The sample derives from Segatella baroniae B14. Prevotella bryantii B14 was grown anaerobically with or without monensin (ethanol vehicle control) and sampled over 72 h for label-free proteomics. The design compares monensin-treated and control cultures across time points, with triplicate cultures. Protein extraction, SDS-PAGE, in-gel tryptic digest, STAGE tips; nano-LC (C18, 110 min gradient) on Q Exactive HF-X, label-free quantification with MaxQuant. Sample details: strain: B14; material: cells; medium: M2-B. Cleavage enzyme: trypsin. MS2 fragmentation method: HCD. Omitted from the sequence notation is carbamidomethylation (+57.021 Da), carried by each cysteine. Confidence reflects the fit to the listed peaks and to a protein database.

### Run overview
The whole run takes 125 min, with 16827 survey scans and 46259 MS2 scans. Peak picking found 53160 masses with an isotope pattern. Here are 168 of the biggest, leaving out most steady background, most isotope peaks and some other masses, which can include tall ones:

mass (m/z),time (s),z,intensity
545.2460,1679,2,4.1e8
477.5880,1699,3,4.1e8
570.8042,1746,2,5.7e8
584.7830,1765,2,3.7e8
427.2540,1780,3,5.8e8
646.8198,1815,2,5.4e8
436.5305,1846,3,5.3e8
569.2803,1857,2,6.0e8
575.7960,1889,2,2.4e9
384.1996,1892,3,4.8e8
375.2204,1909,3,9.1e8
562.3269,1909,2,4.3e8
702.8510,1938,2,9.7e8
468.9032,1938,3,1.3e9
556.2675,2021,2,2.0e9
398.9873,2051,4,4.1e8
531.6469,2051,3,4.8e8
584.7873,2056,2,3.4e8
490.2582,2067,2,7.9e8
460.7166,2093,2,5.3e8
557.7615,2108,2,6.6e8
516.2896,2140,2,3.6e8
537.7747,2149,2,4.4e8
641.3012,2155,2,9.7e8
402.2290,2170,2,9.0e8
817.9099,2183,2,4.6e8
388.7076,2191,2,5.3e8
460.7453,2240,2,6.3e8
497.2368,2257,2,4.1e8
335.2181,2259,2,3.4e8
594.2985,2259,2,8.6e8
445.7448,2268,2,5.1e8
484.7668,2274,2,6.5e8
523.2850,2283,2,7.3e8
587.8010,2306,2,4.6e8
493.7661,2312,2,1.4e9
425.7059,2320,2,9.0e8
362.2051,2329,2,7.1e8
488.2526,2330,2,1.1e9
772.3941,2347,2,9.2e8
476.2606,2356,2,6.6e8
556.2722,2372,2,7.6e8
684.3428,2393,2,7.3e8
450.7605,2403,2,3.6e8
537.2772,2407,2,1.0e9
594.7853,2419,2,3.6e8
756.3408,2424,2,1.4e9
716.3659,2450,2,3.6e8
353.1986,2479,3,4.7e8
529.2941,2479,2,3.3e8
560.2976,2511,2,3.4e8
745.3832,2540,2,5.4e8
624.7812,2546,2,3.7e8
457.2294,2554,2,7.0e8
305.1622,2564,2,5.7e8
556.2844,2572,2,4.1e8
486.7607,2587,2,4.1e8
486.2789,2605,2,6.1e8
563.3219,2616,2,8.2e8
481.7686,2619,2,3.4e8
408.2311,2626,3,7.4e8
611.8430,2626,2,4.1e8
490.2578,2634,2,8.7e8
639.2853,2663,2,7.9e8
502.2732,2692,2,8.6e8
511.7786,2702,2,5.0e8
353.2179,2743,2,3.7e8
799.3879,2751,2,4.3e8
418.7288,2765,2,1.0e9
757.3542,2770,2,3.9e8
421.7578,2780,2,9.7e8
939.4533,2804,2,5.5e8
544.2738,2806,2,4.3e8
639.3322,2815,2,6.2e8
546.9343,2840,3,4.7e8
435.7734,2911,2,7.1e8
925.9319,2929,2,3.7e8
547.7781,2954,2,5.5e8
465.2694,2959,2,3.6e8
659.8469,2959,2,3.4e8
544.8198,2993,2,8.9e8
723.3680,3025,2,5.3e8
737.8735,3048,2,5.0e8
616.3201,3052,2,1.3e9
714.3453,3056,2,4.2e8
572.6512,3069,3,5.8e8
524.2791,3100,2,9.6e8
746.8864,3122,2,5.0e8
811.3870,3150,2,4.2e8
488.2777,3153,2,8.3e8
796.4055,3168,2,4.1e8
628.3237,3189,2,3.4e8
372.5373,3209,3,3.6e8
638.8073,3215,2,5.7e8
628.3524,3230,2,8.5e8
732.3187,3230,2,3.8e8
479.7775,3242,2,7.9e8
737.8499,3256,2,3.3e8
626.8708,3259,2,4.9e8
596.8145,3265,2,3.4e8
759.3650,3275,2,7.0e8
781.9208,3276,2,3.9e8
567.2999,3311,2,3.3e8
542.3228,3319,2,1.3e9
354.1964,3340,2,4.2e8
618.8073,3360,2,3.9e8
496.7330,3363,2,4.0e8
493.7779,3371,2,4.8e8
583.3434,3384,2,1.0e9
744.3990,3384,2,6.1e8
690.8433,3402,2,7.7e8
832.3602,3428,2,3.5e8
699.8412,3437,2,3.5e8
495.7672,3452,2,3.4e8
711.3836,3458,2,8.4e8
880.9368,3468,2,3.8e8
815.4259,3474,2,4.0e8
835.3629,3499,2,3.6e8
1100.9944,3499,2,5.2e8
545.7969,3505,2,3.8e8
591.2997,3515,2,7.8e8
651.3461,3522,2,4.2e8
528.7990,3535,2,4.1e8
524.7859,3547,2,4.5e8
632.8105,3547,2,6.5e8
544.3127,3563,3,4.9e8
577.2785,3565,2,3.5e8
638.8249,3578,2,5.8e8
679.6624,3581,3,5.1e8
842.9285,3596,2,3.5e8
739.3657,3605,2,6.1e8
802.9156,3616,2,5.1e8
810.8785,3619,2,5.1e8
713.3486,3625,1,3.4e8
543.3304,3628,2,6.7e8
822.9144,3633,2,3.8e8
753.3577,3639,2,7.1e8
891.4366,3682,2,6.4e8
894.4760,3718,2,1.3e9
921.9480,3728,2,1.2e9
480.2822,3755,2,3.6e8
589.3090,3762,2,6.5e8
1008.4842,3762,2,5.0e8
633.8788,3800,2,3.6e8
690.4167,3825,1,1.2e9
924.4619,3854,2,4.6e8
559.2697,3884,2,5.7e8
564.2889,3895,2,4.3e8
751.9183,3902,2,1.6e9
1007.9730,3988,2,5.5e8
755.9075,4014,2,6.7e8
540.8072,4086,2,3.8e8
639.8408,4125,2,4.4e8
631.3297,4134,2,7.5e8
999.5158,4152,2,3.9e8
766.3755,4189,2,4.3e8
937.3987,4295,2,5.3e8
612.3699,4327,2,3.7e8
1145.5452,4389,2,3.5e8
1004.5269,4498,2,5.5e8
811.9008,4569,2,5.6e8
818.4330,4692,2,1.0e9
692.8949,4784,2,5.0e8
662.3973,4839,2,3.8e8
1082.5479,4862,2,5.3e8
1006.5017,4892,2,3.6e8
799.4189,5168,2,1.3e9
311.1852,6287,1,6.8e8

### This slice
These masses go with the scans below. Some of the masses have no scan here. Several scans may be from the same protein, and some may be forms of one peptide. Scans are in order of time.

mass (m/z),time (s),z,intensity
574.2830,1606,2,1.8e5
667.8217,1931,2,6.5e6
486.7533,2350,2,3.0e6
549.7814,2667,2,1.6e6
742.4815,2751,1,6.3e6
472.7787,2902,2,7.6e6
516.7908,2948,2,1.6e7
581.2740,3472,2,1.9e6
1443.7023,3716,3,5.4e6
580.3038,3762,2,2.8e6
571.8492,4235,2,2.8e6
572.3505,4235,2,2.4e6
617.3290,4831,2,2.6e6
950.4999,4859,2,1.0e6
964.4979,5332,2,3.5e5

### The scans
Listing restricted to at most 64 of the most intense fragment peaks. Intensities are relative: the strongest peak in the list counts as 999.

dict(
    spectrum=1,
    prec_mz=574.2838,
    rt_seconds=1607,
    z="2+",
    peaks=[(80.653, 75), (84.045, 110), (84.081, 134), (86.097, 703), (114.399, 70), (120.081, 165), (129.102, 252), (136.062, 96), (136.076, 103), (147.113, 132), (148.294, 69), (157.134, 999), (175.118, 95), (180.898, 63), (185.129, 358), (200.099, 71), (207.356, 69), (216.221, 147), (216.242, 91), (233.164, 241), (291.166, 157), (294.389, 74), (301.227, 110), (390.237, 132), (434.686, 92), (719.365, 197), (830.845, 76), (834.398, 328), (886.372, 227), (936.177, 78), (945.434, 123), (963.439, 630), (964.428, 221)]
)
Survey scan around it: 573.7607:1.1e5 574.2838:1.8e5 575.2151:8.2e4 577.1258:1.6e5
Possible peptides: {"AIEDSNQVGSK": "95%"}
Source protein: Coproporphyrinogen-III oxidase (hemN, D8DUC6, Segatella baroniae)
Marked peaks: imm. E-H2O at 84.045, imm. K-NH3 at 84.081, imm. L/I at 86.097, y(1)-H2O at 129.102, y(1) at 147.113, a(2) at 157.134, b(2) at 185.129, y(3) at 291.166, y(4) at 390.237, y(7) at 719.365, y(8) at 834.398, y(9)-H2O at 945.434, y(9) at 963.439

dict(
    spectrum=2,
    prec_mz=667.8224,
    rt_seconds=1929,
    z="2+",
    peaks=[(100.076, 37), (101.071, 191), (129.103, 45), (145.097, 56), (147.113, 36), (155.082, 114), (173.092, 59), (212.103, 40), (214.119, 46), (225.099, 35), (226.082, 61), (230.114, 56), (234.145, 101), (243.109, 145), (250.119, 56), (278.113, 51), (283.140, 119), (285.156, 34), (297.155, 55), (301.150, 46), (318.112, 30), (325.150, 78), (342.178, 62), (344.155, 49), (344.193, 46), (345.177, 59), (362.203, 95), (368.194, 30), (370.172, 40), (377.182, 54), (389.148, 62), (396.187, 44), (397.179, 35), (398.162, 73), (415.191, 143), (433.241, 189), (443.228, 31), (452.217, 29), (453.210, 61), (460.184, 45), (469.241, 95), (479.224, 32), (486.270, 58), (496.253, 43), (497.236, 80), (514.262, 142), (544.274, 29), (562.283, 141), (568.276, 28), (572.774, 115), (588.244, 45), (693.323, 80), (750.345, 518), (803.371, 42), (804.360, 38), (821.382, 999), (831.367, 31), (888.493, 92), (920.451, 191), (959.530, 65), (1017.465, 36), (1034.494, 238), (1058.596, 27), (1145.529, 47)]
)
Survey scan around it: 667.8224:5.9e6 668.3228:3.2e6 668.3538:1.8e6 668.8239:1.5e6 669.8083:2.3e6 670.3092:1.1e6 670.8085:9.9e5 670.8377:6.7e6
Possible peptides: {"ATQNVAGMEAQSK": "99%"}
Source protein: Cellobiose 2-epimerase (PBR_0359, D8DY10, Segatella baroniae)
Marked peaks: imm. Q at 101.071, y(1)-H2O at 129.103, a(2) at 145.097, y(1) at 147.113, b(2)-H2O at 155.082, b(2) at 173.092, internal-TQ-H2O at 212.103, internal-NV at 214.119, internal-TQ at 230.114, y(2) at 234.145, internal-QN at 243.109, b(3)-H2O at 283.140, internal-NVA at 285.156, b(3) at 301.150, internal-GME at 318.112, internal-QNV at 342.178, internal-TQN at 344.155, y(3)-H2O at 344.193, y(3)-NH3 at 345.177, y(3) at 362.203, internal-AGME at 389.148, b(4)-H2O at 397.179, b(4)-NH3 at 398.162, b(4) at 415.191, y(4) at 433.241, internal-TQNV at 443.228, y(9)-NH3(2+) at 452.217, internal-MEAQ at 460.184, a(5) at 486.270, b(5)-H2O at 496.253, b(5)-NH3 at 497.236, b(5) at 514.262, y(5)-H2O at 544.274, y(5) at 562.283, b(6)-NH3 at 568.276, y(11)-H2O(2+) at 572.774, y(6) at 693.323, y(7) at 750.345, y(8)-H2O at 803.371, y(8)-NH3 at 804.360, y(8) at 821.382, y(9) at 920.451, y(10)-NH3 at 1017.465, y(10) at 1034.494, y(11)-NH3 at 1145.529
Likely co-fragmented peptide: NYVAPTSVSNKR, 2+, precursor 668.36. Ions: b(2) at 278.113, b(3) at 377.182, y(8) at 888.493, y(9) at 959.530, y(10) at 1058.596

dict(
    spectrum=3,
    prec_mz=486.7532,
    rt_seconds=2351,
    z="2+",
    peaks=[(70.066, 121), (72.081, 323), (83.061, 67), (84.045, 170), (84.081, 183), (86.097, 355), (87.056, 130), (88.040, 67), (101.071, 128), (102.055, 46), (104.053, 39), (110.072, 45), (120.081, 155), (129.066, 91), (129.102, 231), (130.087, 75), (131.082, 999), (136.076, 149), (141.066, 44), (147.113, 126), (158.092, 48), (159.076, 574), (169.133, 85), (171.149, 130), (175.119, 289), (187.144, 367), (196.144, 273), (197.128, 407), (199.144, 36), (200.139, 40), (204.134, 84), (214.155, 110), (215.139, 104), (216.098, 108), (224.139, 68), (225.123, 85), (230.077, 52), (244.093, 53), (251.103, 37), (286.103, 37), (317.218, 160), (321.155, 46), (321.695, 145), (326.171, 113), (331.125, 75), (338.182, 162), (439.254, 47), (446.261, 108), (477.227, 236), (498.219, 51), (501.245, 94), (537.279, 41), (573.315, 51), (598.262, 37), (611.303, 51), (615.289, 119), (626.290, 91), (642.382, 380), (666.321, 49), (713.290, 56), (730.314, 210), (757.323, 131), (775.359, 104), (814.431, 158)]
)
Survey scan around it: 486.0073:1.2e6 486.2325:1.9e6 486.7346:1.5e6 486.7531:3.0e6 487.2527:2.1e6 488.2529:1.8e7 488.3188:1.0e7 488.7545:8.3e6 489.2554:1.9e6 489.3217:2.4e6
Possible peptides: {"SAGDPVELGK": "99%"}
Source protein: Imidazole glycerol phosphate synthase subunit HisF (hisF, D8DY87, Segatella baroniae)
Marked peaks: imm. P at 70.066, imm. V at 72.081, imm. E-H2O at 84.045, imm. K-NH3 at 84.081, imm. L/I at 86.097, imm. D at 88.040, internal-AG-CO at 101.071, imm. E at 102.055, internal-AG at 129.066, y(1)-H2O at 129.102, y(1)-NH3 at 130.087, a(2) at 131.082, b(2)-H2O at 141.066, y(1) at 147.113, b(2) at 159.076, internal-PV-CO at 169.133, internal-PV at 197.128, y(2) at 204.134, b(3) at 216.098, internal-AGD at 244.093, y(3) at 317.218, y(6)(2+) at 321.695, internal-PVE at 326.171, b(4) at 331.125, internal-PVEL at 439.254, y(4) at 446.261, y(6) at 642.382, y(8) at 814.431

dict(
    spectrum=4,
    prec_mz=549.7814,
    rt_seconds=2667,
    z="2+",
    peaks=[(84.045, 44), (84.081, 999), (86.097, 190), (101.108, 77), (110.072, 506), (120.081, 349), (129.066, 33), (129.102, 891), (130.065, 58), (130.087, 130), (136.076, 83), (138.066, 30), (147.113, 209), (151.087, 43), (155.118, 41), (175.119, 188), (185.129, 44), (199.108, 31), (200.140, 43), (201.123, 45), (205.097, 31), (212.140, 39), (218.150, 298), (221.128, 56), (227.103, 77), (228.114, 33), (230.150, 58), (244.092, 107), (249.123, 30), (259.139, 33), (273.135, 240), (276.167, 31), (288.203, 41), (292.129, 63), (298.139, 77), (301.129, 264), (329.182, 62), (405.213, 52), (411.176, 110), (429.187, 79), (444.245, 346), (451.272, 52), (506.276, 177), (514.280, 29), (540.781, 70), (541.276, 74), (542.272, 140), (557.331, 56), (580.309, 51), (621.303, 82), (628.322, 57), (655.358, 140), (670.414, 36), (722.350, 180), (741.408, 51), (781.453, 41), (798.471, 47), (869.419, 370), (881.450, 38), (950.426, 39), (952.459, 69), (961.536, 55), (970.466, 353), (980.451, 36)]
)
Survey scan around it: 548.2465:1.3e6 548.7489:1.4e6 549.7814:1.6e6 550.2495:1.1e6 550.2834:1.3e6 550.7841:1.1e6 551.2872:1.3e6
Possible peptides: {"KTFTDMVTR": "99%"}
Source protein: Imidazole glycerol phosphate synthase subunit HisF (hisF, D8DY87, Segatella baroniae)
Marked peaks: imm. K-NH3 at 84.081, a(1) at 101.108, imm. F at 120.081, y(1) at 175.119, b(2)-H2O at 212.140, b(2) at 230.150, y(2)-NH3 at 259.139, y(2) at 276.167, y(4) at 506.276, parent-H2O(2+) at 540.781, parent-NH3(2+) at 541.276, y(5) at 621.303, y(6) at 722.350, y(7) at 869.419, y(8)-H2O at 952.459, y(8) at 970.466
Likely co-fragmented peptide: HYQILPEAK, 2+, precursor 549.80. Ions: y(1) at 147.113, y(2) at 218.150, b(2) at 301.129, b(3) at 429.187, y(4) at 444.245, b(4) at 542.272, y(5) at 557.331, b(5) at 655.358, y(6) at 670.414, y(7) at 798.471, b(7) at 881.450, y(8) at 961.536

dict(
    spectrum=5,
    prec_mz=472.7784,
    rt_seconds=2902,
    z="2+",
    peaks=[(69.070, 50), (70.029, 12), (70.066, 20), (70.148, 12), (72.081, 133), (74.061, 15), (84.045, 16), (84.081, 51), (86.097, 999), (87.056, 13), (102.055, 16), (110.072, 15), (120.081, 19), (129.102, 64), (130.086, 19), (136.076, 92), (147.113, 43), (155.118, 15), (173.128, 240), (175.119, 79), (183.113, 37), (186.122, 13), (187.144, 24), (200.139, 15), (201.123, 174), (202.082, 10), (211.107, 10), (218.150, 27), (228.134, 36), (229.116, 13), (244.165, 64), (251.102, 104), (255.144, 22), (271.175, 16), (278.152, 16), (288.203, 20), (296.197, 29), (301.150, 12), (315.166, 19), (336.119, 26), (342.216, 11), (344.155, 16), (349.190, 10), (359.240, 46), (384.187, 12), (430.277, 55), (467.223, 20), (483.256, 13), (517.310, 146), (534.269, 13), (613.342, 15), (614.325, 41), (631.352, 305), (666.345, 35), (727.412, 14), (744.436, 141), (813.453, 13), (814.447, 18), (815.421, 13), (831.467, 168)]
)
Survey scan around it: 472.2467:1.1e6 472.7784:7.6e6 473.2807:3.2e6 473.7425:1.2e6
Possible peptides: {"ISINSAAIR": "99%"}
Source protein: Imidazole glycerol phosphate synthase subunit HisF (hisF, D8DY87, Segatella baroniae)
Marked peaks: imm. L/I at 86.097, imm. N at 87.056, a(2) at 173.128, y(1) at 175.119, b(2)-H2O at 183.113, internal-IN-CO at 200.139, b(2) at 201.123, internal-NS at 202.082, internal-IN at 228.134, y(2)-NH3 at 271.175, y(2) at 288.203, b(3)-H2O at 296.197, internal-SIN at 315.166, y(3)-NH3 at 342.216, internal-NSAA at 344.155, y(3) at 359.240, y(4) at 430.277, y(5) at 517.310, y(6)-H2O at 613.342, y(6)-NH3 at 614.325, y(6) at 631.352, y(7)-NH3 at 727.412, y(7) at 744.436, y(8)-H2O at 813.453, y(8)-NH3 at 814.447, y(8) at 831.467

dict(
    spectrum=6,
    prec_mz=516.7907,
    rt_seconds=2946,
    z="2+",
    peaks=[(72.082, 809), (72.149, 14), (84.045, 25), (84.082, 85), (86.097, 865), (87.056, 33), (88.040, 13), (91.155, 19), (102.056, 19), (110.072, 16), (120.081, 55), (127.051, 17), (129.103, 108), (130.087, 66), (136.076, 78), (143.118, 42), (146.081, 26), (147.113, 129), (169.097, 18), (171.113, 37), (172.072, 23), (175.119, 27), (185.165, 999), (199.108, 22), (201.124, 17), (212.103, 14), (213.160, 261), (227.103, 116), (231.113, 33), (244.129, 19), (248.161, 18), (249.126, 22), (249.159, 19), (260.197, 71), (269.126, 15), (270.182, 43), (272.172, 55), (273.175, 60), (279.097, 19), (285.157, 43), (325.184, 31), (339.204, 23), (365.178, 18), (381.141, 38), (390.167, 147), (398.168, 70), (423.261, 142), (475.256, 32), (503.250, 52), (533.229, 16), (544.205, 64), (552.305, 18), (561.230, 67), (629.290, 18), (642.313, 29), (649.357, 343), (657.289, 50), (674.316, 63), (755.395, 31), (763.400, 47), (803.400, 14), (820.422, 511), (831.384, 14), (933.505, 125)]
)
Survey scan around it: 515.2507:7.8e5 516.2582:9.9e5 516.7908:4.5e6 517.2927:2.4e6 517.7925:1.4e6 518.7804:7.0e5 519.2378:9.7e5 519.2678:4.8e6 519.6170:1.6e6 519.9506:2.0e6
Possible peptides: {"VLGNPEYLK": "99%"}
Source protein: Cellobiose 2-epimerase (PBR_0359, D8DY10, Segatella baroniae)
Marked peaks: imm. V at 72.082, imm. E-H2O at 84.045, imm. K-NH3 at 84.082, imm. L/I at 86.097, imm. N at 87.056, imm. E at 102.056, y(1)-H2O at 129.103, y(1)-NH3 at 130.087, imm. Y at 136.076, internal-LG-CO at 143.118, y(1) at 147.113, internal-LG at 171.113, internal-GN at 172.072, a(2) at 185.165, internal-PE-CO at 199.108, internal-NP at 212.103, b(2) at 213.160, internal-PE at 227.103, y(2) at 260.197, internal-GNP at 269.126, b(3) at 270.182, internal-LGN at 285.157, y(5)(2+) at 325.184, internal-PEY at 390.167, internal-GNPE at 398.168, y(3) at 423.261, internal-PEYL at 503.250, y(4) at 552.305, y(5) at 649.357, y(6) at 763.400, y(7)-NH3 at 803.400, y(7) at 820.422, y(8) at 933.505

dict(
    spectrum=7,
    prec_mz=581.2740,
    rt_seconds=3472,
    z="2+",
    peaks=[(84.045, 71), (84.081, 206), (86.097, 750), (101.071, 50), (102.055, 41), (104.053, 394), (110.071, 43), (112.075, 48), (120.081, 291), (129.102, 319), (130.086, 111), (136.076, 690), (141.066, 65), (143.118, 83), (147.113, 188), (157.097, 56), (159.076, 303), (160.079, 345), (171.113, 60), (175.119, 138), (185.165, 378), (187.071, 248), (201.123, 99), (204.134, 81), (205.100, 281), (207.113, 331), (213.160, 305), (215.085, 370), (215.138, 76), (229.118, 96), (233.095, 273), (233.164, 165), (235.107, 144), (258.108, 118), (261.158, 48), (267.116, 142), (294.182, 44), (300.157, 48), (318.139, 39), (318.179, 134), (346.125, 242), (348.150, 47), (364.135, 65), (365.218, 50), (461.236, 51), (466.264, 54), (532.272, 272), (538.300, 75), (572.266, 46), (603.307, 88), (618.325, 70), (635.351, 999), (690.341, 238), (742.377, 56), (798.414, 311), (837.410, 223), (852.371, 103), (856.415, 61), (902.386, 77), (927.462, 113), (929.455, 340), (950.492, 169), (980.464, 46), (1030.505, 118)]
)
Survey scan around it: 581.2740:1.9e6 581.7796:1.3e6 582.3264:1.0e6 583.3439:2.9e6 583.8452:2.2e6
Possible peptides: {"MTMYPSYIR": "99%"}
Source protein: Hemolysin (PBR_2364, D8DU89, Segatella baroniae)
Marked peaks: imm. L/I at 86.097, imm. M at 104.053, imm. Y at 136.076, y(1) at 175.119, a(2) at 205.100, b(2)-H2O at 215.085, b(2) at 233.095, y(5)(2+) at 318.179, b(3)-H2O at 346.125, b(3) at 364.135, internal-PSYI at 461.236, y(4) at 538.300, parent-H2O(2+) at 572.266, y(5)-NH3 at 618.325, y(5) at 635.351, y(6) at 798.414, y(7) at 929.455, y(8) at 1030.505
Likely co-fragmented peptide: LVIFSAPSGSGK, 2+, precursor 581.83. Ions: y(1) at 147.113, y(2) at 204.134, b(2) at 213.160, y(6) at 532.272, y(7) at 603.307, y(8) at 690.341, y(9) at 837.410, y(10) at 950.492

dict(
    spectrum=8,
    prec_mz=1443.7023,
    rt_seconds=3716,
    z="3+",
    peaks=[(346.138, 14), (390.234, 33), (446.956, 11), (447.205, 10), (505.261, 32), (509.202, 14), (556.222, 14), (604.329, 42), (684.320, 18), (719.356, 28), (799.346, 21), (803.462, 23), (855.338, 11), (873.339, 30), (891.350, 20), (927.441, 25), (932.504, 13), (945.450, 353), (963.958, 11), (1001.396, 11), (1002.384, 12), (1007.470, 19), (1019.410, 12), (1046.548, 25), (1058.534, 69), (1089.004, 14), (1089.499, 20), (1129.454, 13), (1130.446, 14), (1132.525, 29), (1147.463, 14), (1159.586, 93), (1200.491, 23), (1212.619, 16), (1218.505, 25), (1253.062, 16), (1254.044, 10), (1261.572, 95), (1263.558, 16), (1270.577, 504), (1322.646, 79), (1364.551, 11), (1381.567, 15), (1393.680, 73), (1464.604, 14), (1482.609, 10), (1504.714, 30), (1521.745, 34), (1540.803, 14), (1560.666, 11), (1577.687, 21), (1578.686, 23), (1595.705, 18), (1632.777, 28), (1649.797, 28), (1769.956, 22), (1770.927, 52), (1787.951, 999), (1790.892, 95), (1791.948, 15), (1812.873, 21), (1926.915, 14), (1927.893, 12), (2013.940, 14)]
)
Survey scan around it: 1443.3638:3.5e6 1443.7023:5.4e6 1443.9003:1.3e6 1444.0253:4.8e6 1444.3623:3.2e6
Possible peptides: no peptide assigned

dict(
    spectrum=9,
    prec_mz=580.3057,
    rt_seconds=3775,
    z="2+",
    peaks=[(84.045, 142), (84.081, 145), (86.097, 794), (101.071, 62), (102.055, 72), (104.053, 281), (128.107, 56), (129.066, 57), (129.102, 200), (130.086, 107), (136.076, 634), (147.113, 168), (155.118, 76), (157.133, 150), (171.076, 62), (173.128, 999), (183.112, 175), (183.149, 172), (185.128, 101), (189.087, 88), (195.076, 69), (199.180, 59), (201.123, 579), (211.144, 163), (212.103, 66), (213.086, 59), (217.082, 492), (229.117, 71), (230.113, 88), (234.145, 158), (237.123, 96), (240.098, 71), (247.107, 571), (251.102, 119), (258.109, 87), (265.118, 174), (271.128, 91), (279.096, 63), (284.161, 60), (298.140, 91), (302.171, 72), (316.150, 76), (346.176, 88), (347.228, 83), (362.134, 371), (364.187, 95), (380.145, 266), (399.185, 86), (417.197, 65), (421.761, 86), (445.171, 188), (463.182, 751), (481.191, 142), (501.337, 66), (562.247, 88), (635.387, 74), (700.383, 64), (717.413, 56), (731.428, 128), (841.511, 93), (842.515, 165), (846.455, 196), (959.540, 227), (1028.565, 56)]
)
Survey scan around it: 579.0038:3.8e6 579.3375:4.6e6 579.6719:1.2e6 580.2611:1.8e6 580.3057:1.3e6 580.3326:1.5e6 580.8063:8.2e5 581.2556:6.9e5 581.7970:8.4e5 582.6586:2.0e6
Possible peptides: unassigned

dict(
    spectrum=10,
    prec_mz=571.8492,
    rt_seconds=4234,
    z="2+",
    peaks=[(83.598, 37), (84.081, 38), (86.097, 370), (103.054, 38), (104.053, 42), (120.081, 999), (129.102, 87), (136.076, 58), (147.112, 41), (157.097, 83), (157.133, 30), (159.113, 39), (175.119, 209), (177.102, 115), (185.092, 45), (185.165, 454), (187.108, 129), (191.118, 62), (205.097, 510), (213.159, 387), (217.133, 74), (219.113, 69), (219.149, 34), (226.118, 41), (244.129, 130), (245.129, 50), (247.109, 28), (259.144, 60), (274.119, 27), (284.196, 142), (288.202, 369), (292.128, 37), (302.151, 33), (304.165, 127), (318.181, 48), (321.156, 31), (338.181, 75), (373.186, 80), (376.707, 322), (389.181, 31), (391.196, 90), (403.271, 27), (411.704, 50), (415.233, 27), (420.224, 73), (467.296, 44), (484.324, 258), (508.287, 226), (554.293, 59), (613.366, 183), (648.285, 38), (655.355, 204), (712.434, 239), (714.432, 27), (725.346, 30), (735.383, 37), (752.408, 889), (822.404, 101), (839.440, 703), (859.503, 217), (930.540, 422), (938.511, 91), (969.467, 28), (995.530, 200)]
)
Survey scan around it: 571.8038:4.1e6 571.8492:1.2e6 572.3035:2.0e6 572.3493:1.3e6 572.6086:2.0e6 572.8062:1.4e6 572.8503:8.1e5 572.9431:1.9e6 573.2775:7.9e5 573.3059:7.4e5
Possible peptides: {"VLAFVEPIVR": "99%"}
Source protein: Cellobiose 2-epimerase (PBR_0359, D8DY10, Segatella baroniae)
Marked peaks: imm. L/I at 86.097, imm. F at 120.081, y(1) at 175.119, a(2) at 185.165, b(2) at 213.159, b(3) at 284.196, internal-AFV at 318.181, y(4)-NH3 at 467.296, y(4) at 484.324, y(5) at 613.366, y(6) at 712.434, y(7) at 859.503, y(8) at 930.540
Likely co-fragmented peptide: FGVSPFGIYR, 2+, precursor 571.80. Ions: b(2) at 205.097, b(3) at 304.165, y(2) at 338.181, b(4) at 391.196, y(4) at 508.287, y(5) at 655.355, y(6) at 752.408, y(7) at 839.440, y(8) at 938.511, y(9) at 995.530

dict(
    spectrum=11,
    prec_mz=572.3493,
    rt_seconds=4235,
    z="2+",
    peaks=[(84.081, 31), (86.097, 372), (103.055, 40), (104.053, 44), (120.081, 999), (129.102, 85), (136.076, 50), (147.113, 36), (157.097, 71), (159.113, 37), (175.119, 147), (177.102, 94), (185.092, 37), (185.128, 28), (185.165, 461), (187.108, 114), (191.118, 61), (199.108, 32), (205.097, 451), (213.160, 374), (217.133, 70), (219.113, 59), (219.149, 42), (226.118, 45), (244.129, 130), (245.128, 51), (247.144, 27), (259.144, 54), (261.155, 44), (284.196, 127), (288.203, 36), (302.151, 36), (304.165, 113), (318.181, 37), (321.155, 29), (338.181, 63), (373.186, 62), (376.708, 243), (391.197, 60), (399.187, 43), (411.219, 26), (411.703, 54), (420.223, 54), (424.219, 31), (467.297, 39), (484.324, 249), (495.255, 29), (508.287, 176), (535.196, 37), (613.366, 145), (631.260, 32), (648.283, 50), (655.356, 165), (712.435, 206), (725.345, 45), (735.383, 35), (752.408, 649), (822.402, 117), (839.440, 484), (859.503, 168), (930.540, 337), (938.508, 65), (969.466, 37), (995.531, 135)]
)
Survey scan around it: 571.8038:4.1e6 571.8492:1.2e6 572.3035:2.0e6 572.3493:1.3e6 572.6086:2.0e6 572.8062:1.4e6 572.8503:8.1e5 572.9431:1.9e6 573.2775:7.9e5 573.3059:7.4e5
Possible peptides: {"VLAFVEPIVR picked at isotope +1": "99%"}
Source protein: Cellobiose 2-epimerase (PBR_0359, D8DY10, Segatella baroniae)
Marked peaks: imm. L/I at 86.097, imm. F at 120.081, y(1) at 175.119, internal-LA at 185.128, a(2) at 185.165, internal-AF-CO at 191.118, b(2) at 213.160, internal-AF at 219.113, internal-FV-CO at 219.149, internal-FV at 247.144, b(3) at 284.196, internal-AFV at 318.181, y(4)-NH3 at 467.297, y(4) at 484.324, y(5) at 613.366, y(6) at 712.435, y(7) at 859.503, y(8) at 930.540

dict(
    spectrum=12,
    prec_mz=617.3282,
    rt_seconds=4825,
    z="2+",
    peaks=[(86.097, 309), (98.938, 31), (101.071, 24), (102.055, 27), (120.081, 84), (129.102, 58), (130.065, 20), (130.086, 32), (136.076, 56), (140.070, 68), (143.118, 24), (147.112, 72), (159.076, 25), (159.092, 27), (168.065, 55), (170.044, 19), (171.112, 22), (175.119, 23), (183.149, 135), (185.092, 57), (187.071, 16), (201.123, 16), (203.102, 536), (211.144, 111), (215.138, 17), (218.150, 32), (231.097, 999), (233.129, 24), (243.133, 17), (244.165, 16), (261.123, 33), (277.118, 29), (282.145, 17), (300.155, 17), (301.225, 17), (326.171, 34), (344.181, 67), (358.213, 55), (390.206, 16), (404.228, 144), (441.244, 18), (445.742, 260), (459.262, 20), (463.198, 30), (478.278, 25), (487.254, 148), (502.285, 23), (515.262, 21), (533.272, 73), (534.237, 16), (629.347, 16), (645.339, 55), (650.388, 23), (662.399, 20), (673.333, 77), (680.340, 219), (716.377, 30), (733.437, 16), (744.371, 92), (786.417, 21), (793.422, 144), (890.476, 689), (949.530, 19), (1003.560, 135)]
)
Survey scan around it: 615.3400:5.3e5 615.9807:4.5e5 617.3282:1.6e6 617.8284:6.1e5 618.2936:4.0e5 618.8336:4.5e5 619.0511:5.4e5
Possible peptides: {"TELPLFEWAK": "99%"}
Source protein: Imidazole glycerol phosphate synthase subunit HisF (hisF, D8DY87, Segatella baroniae)
Marked peaks: imm. L/I at 86.097, imm. E at 102.055, imm. F at 120.081, y(1)-H2O at 129.102, y(1)-NH3 at 130.086, y(1) at 147.112, imm. W at 159.092, internal-LP-CO at 183.149, y(2)-NH3 at 201.123, a(2) at 203.102, internal-LP at 211.144, internal-EL-CO at 215.138, y(2) at 218.150, b(2) at 231.097, internal-EL at 243.133, internal-FE at 277.118, b(3)-H2O at 326.171, b(3) at 344.181, internal-PLF at 358.213, y(3) at 404.228, y(7)(2+) at 445.742, internal-FEW at 463.198, internal-PLFE at 487.254, y(8)(2+) at 502.285, y(4)-H2O at 515.262, y(4) at 533.272, internal-FEWA at 534.237, internal-PLFEW at 673.333, y(5) at 680.340, internal-PLFEWA at 744.371, y(6) at 793.422, y(7) at 890.476, y(8) at 1003.560

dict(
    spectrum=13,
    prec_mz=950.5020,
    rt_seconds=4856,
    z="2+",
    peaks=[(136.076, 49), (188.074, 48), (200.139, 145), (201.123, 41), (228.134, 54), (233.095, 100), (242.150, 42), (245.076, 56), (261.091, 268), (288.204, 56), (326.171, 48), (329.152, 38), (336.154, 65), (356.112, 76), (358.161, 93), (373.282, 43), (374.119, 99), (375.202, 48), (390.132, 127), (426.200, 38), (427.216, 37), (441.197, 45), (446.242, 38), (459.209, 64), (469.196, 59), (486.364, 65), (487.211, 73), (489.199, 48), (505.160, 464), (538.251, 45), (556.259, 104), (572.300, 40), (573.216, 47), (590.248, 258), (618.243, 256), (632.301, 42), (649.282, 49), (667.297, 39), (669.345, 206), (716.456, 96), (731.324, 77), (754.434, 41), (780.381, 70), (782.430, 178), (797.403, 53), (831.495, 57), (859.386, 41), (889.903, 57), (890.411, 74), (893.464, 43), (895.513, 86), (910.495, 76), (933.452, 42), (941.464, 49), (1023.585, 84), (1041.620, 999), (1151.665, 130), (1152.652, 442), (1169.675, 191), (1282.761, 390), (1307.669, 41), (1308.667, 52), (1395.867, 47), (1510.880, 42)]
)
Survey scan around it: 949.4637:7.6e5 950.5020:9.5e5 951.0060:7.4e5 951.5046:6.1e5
Possible peptides: {"MEEDIIQPIDTELLLK": "99%"}
Source protein: Hemolysin (PBR_2364, D8DU89, Segatella baroniae)
Marked peaks: a(2) at 233.095, internal-IQ at 242.150, internal-ED at 245.076, b(2) at 261.091, internal-PID at 326.171, internal-EED-H2O at 356.112, internal-EDI at 358.161, y(3) at 373.282, internal-EED at 374.119, b(3) at 390.132, internal-PIDT at 427.216, internal-IDTE at 459.209, y(4) at 486.364, b(4) at 505.160, internal-PIDTE at 556.259, a(5) at 590.248, b(5) at 618.243, internal-PIDTEL at 669.345, y(6) at 716.456, b(6) at 731.324, b(7) at 859.386, y(9) at 1041.620, y(10)-H2O at 1151.665, y(10)-NH3 at 1152.652, y(10) at 1169.675, y(11) at 1282.761, y(13) at 1510.880

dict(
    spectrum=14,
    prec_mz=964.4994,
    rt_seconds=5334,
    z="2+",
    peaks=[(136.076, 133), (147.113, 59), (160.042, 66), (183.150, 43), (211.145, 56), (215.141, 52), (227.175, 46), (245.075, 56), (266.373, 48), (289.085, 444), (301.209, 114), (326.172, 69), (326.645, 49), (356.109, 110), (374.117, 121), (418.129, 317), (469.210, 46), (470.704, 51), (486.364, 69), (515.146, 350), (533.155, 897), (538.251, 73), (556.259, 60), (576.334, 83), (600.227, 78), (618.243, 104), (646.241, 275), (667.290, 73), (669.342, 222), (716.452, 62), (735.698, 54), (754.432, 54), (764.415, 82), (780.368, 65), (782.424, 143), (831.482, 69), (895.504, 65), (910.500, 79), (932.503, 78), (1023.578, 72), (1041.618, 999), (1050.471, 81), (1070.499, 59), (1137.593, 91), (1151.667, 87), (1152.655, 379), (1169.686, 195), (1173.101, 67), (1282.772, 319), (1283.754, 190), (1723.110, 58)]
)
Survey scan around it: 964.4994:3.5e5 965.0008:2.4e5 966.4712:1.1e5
Against scan 13, the neutral mass is about 27.99 Da heavier. Recurring here: that scan's y(4), y(6), y(9), y(10) and y(11). Shifted by that mass: scan 13's b(2) to 289.085, b(3) to 418.129, b(4) to 533.155, b(5) to 646.241.
Possible peptides: {"[Formyl]-MEEDIIQPIDTELLLK": "90%"}
Source protein: Hemolysin (PBR_2364, D8DU89, Segatella baroniae)
Marked peaks: y(1) at 147.113, b(1) at 160.042, internal-PI-CO at 183.150, internal-PI at 211.145, internal-II at 227.175, internal-ED at 245.075, b(2) at 289.085, internal-PID at 326.172, internal-EED-H2O at 356.109, internal-EED at 374.117, b(3) at 418.129, y(4) at 486.364, b(4)-H2O at 515.146, b(4) at 533.155, internal-PIDTE at 556.259, y(10)-H2O(2+) at 576.334, a(5) at 618.243, b(5) at 646.241, internal-PIDTEL at 669.342, y(6) at 716.452, y(7) at 831.482, y(9) at 1041.618, y(10)-H2O at 1151.667, y(10)-NH3 at 1152.655, y(10) at 1169.686, y(11) at 1282.772

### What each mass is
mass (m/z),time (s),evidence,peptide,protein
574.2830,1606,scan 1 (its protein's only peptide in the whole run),AIEDSNQVGSK,hemN (rests on one peptide)
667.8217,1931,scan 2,ATQNVAGMEAQSK,Cellobiose 2-epimerase (D8DY10)
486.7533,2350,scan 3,SAGDPVELGK,hisF
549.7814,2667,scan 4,KTFTDMVTR,hisF
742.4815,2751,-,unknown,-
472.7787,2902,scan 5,ISINSAAIR,hisF
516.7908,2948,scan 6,VLGNPEYLK,Cellobiose 2-epimerase (D8DY10)
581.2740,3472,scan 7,MTMYPSYIR,Hemolysin (D8DU89)
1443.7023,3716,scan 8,unknown,-
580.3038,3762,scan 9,unknown,-
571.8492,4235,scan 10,VLAFVEPIVR,Cellobiose 2-epimerase (D8DY10)
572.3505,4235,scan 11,VLAFVEPIVR picked at isotope +1,Cellobiose 2-epimerase (D8DY10)
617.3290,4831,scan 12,TELPLFEWAK,hisF
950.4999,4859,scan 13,MEEDIIQPIDTELLLK,Hemolysin (D8DU89)
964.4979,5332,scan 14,[Formyl]-MEEDIIQPIDTELLLK,Hemolysin (D8DU89)

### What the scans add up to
- Scans 2, 6, 10 and 11: 3 peptides of Cellobiose 2-epimerase (PBR_0359, D8DY10, Segatella baroniae). These scans cover residues 63-71, 125-137 and 274-283 of its 398 residues.
- Scans 3, 4, 5 and 12: 4 peptides of Imidazole glycerol phosphate synthase subunit HisF (hisF, D8DY87, Segatella baroniae). These scans cover residues 32-41, 64-72, 104-112 and 153-162 of its 255 residues.
- Scans 7, 13 and 14: 2 peptides of Hemolysin (PBR_2364, D8DU89, Segatella baroniae). These scans cover residues 1-16 and 184-192 of its 329 residues.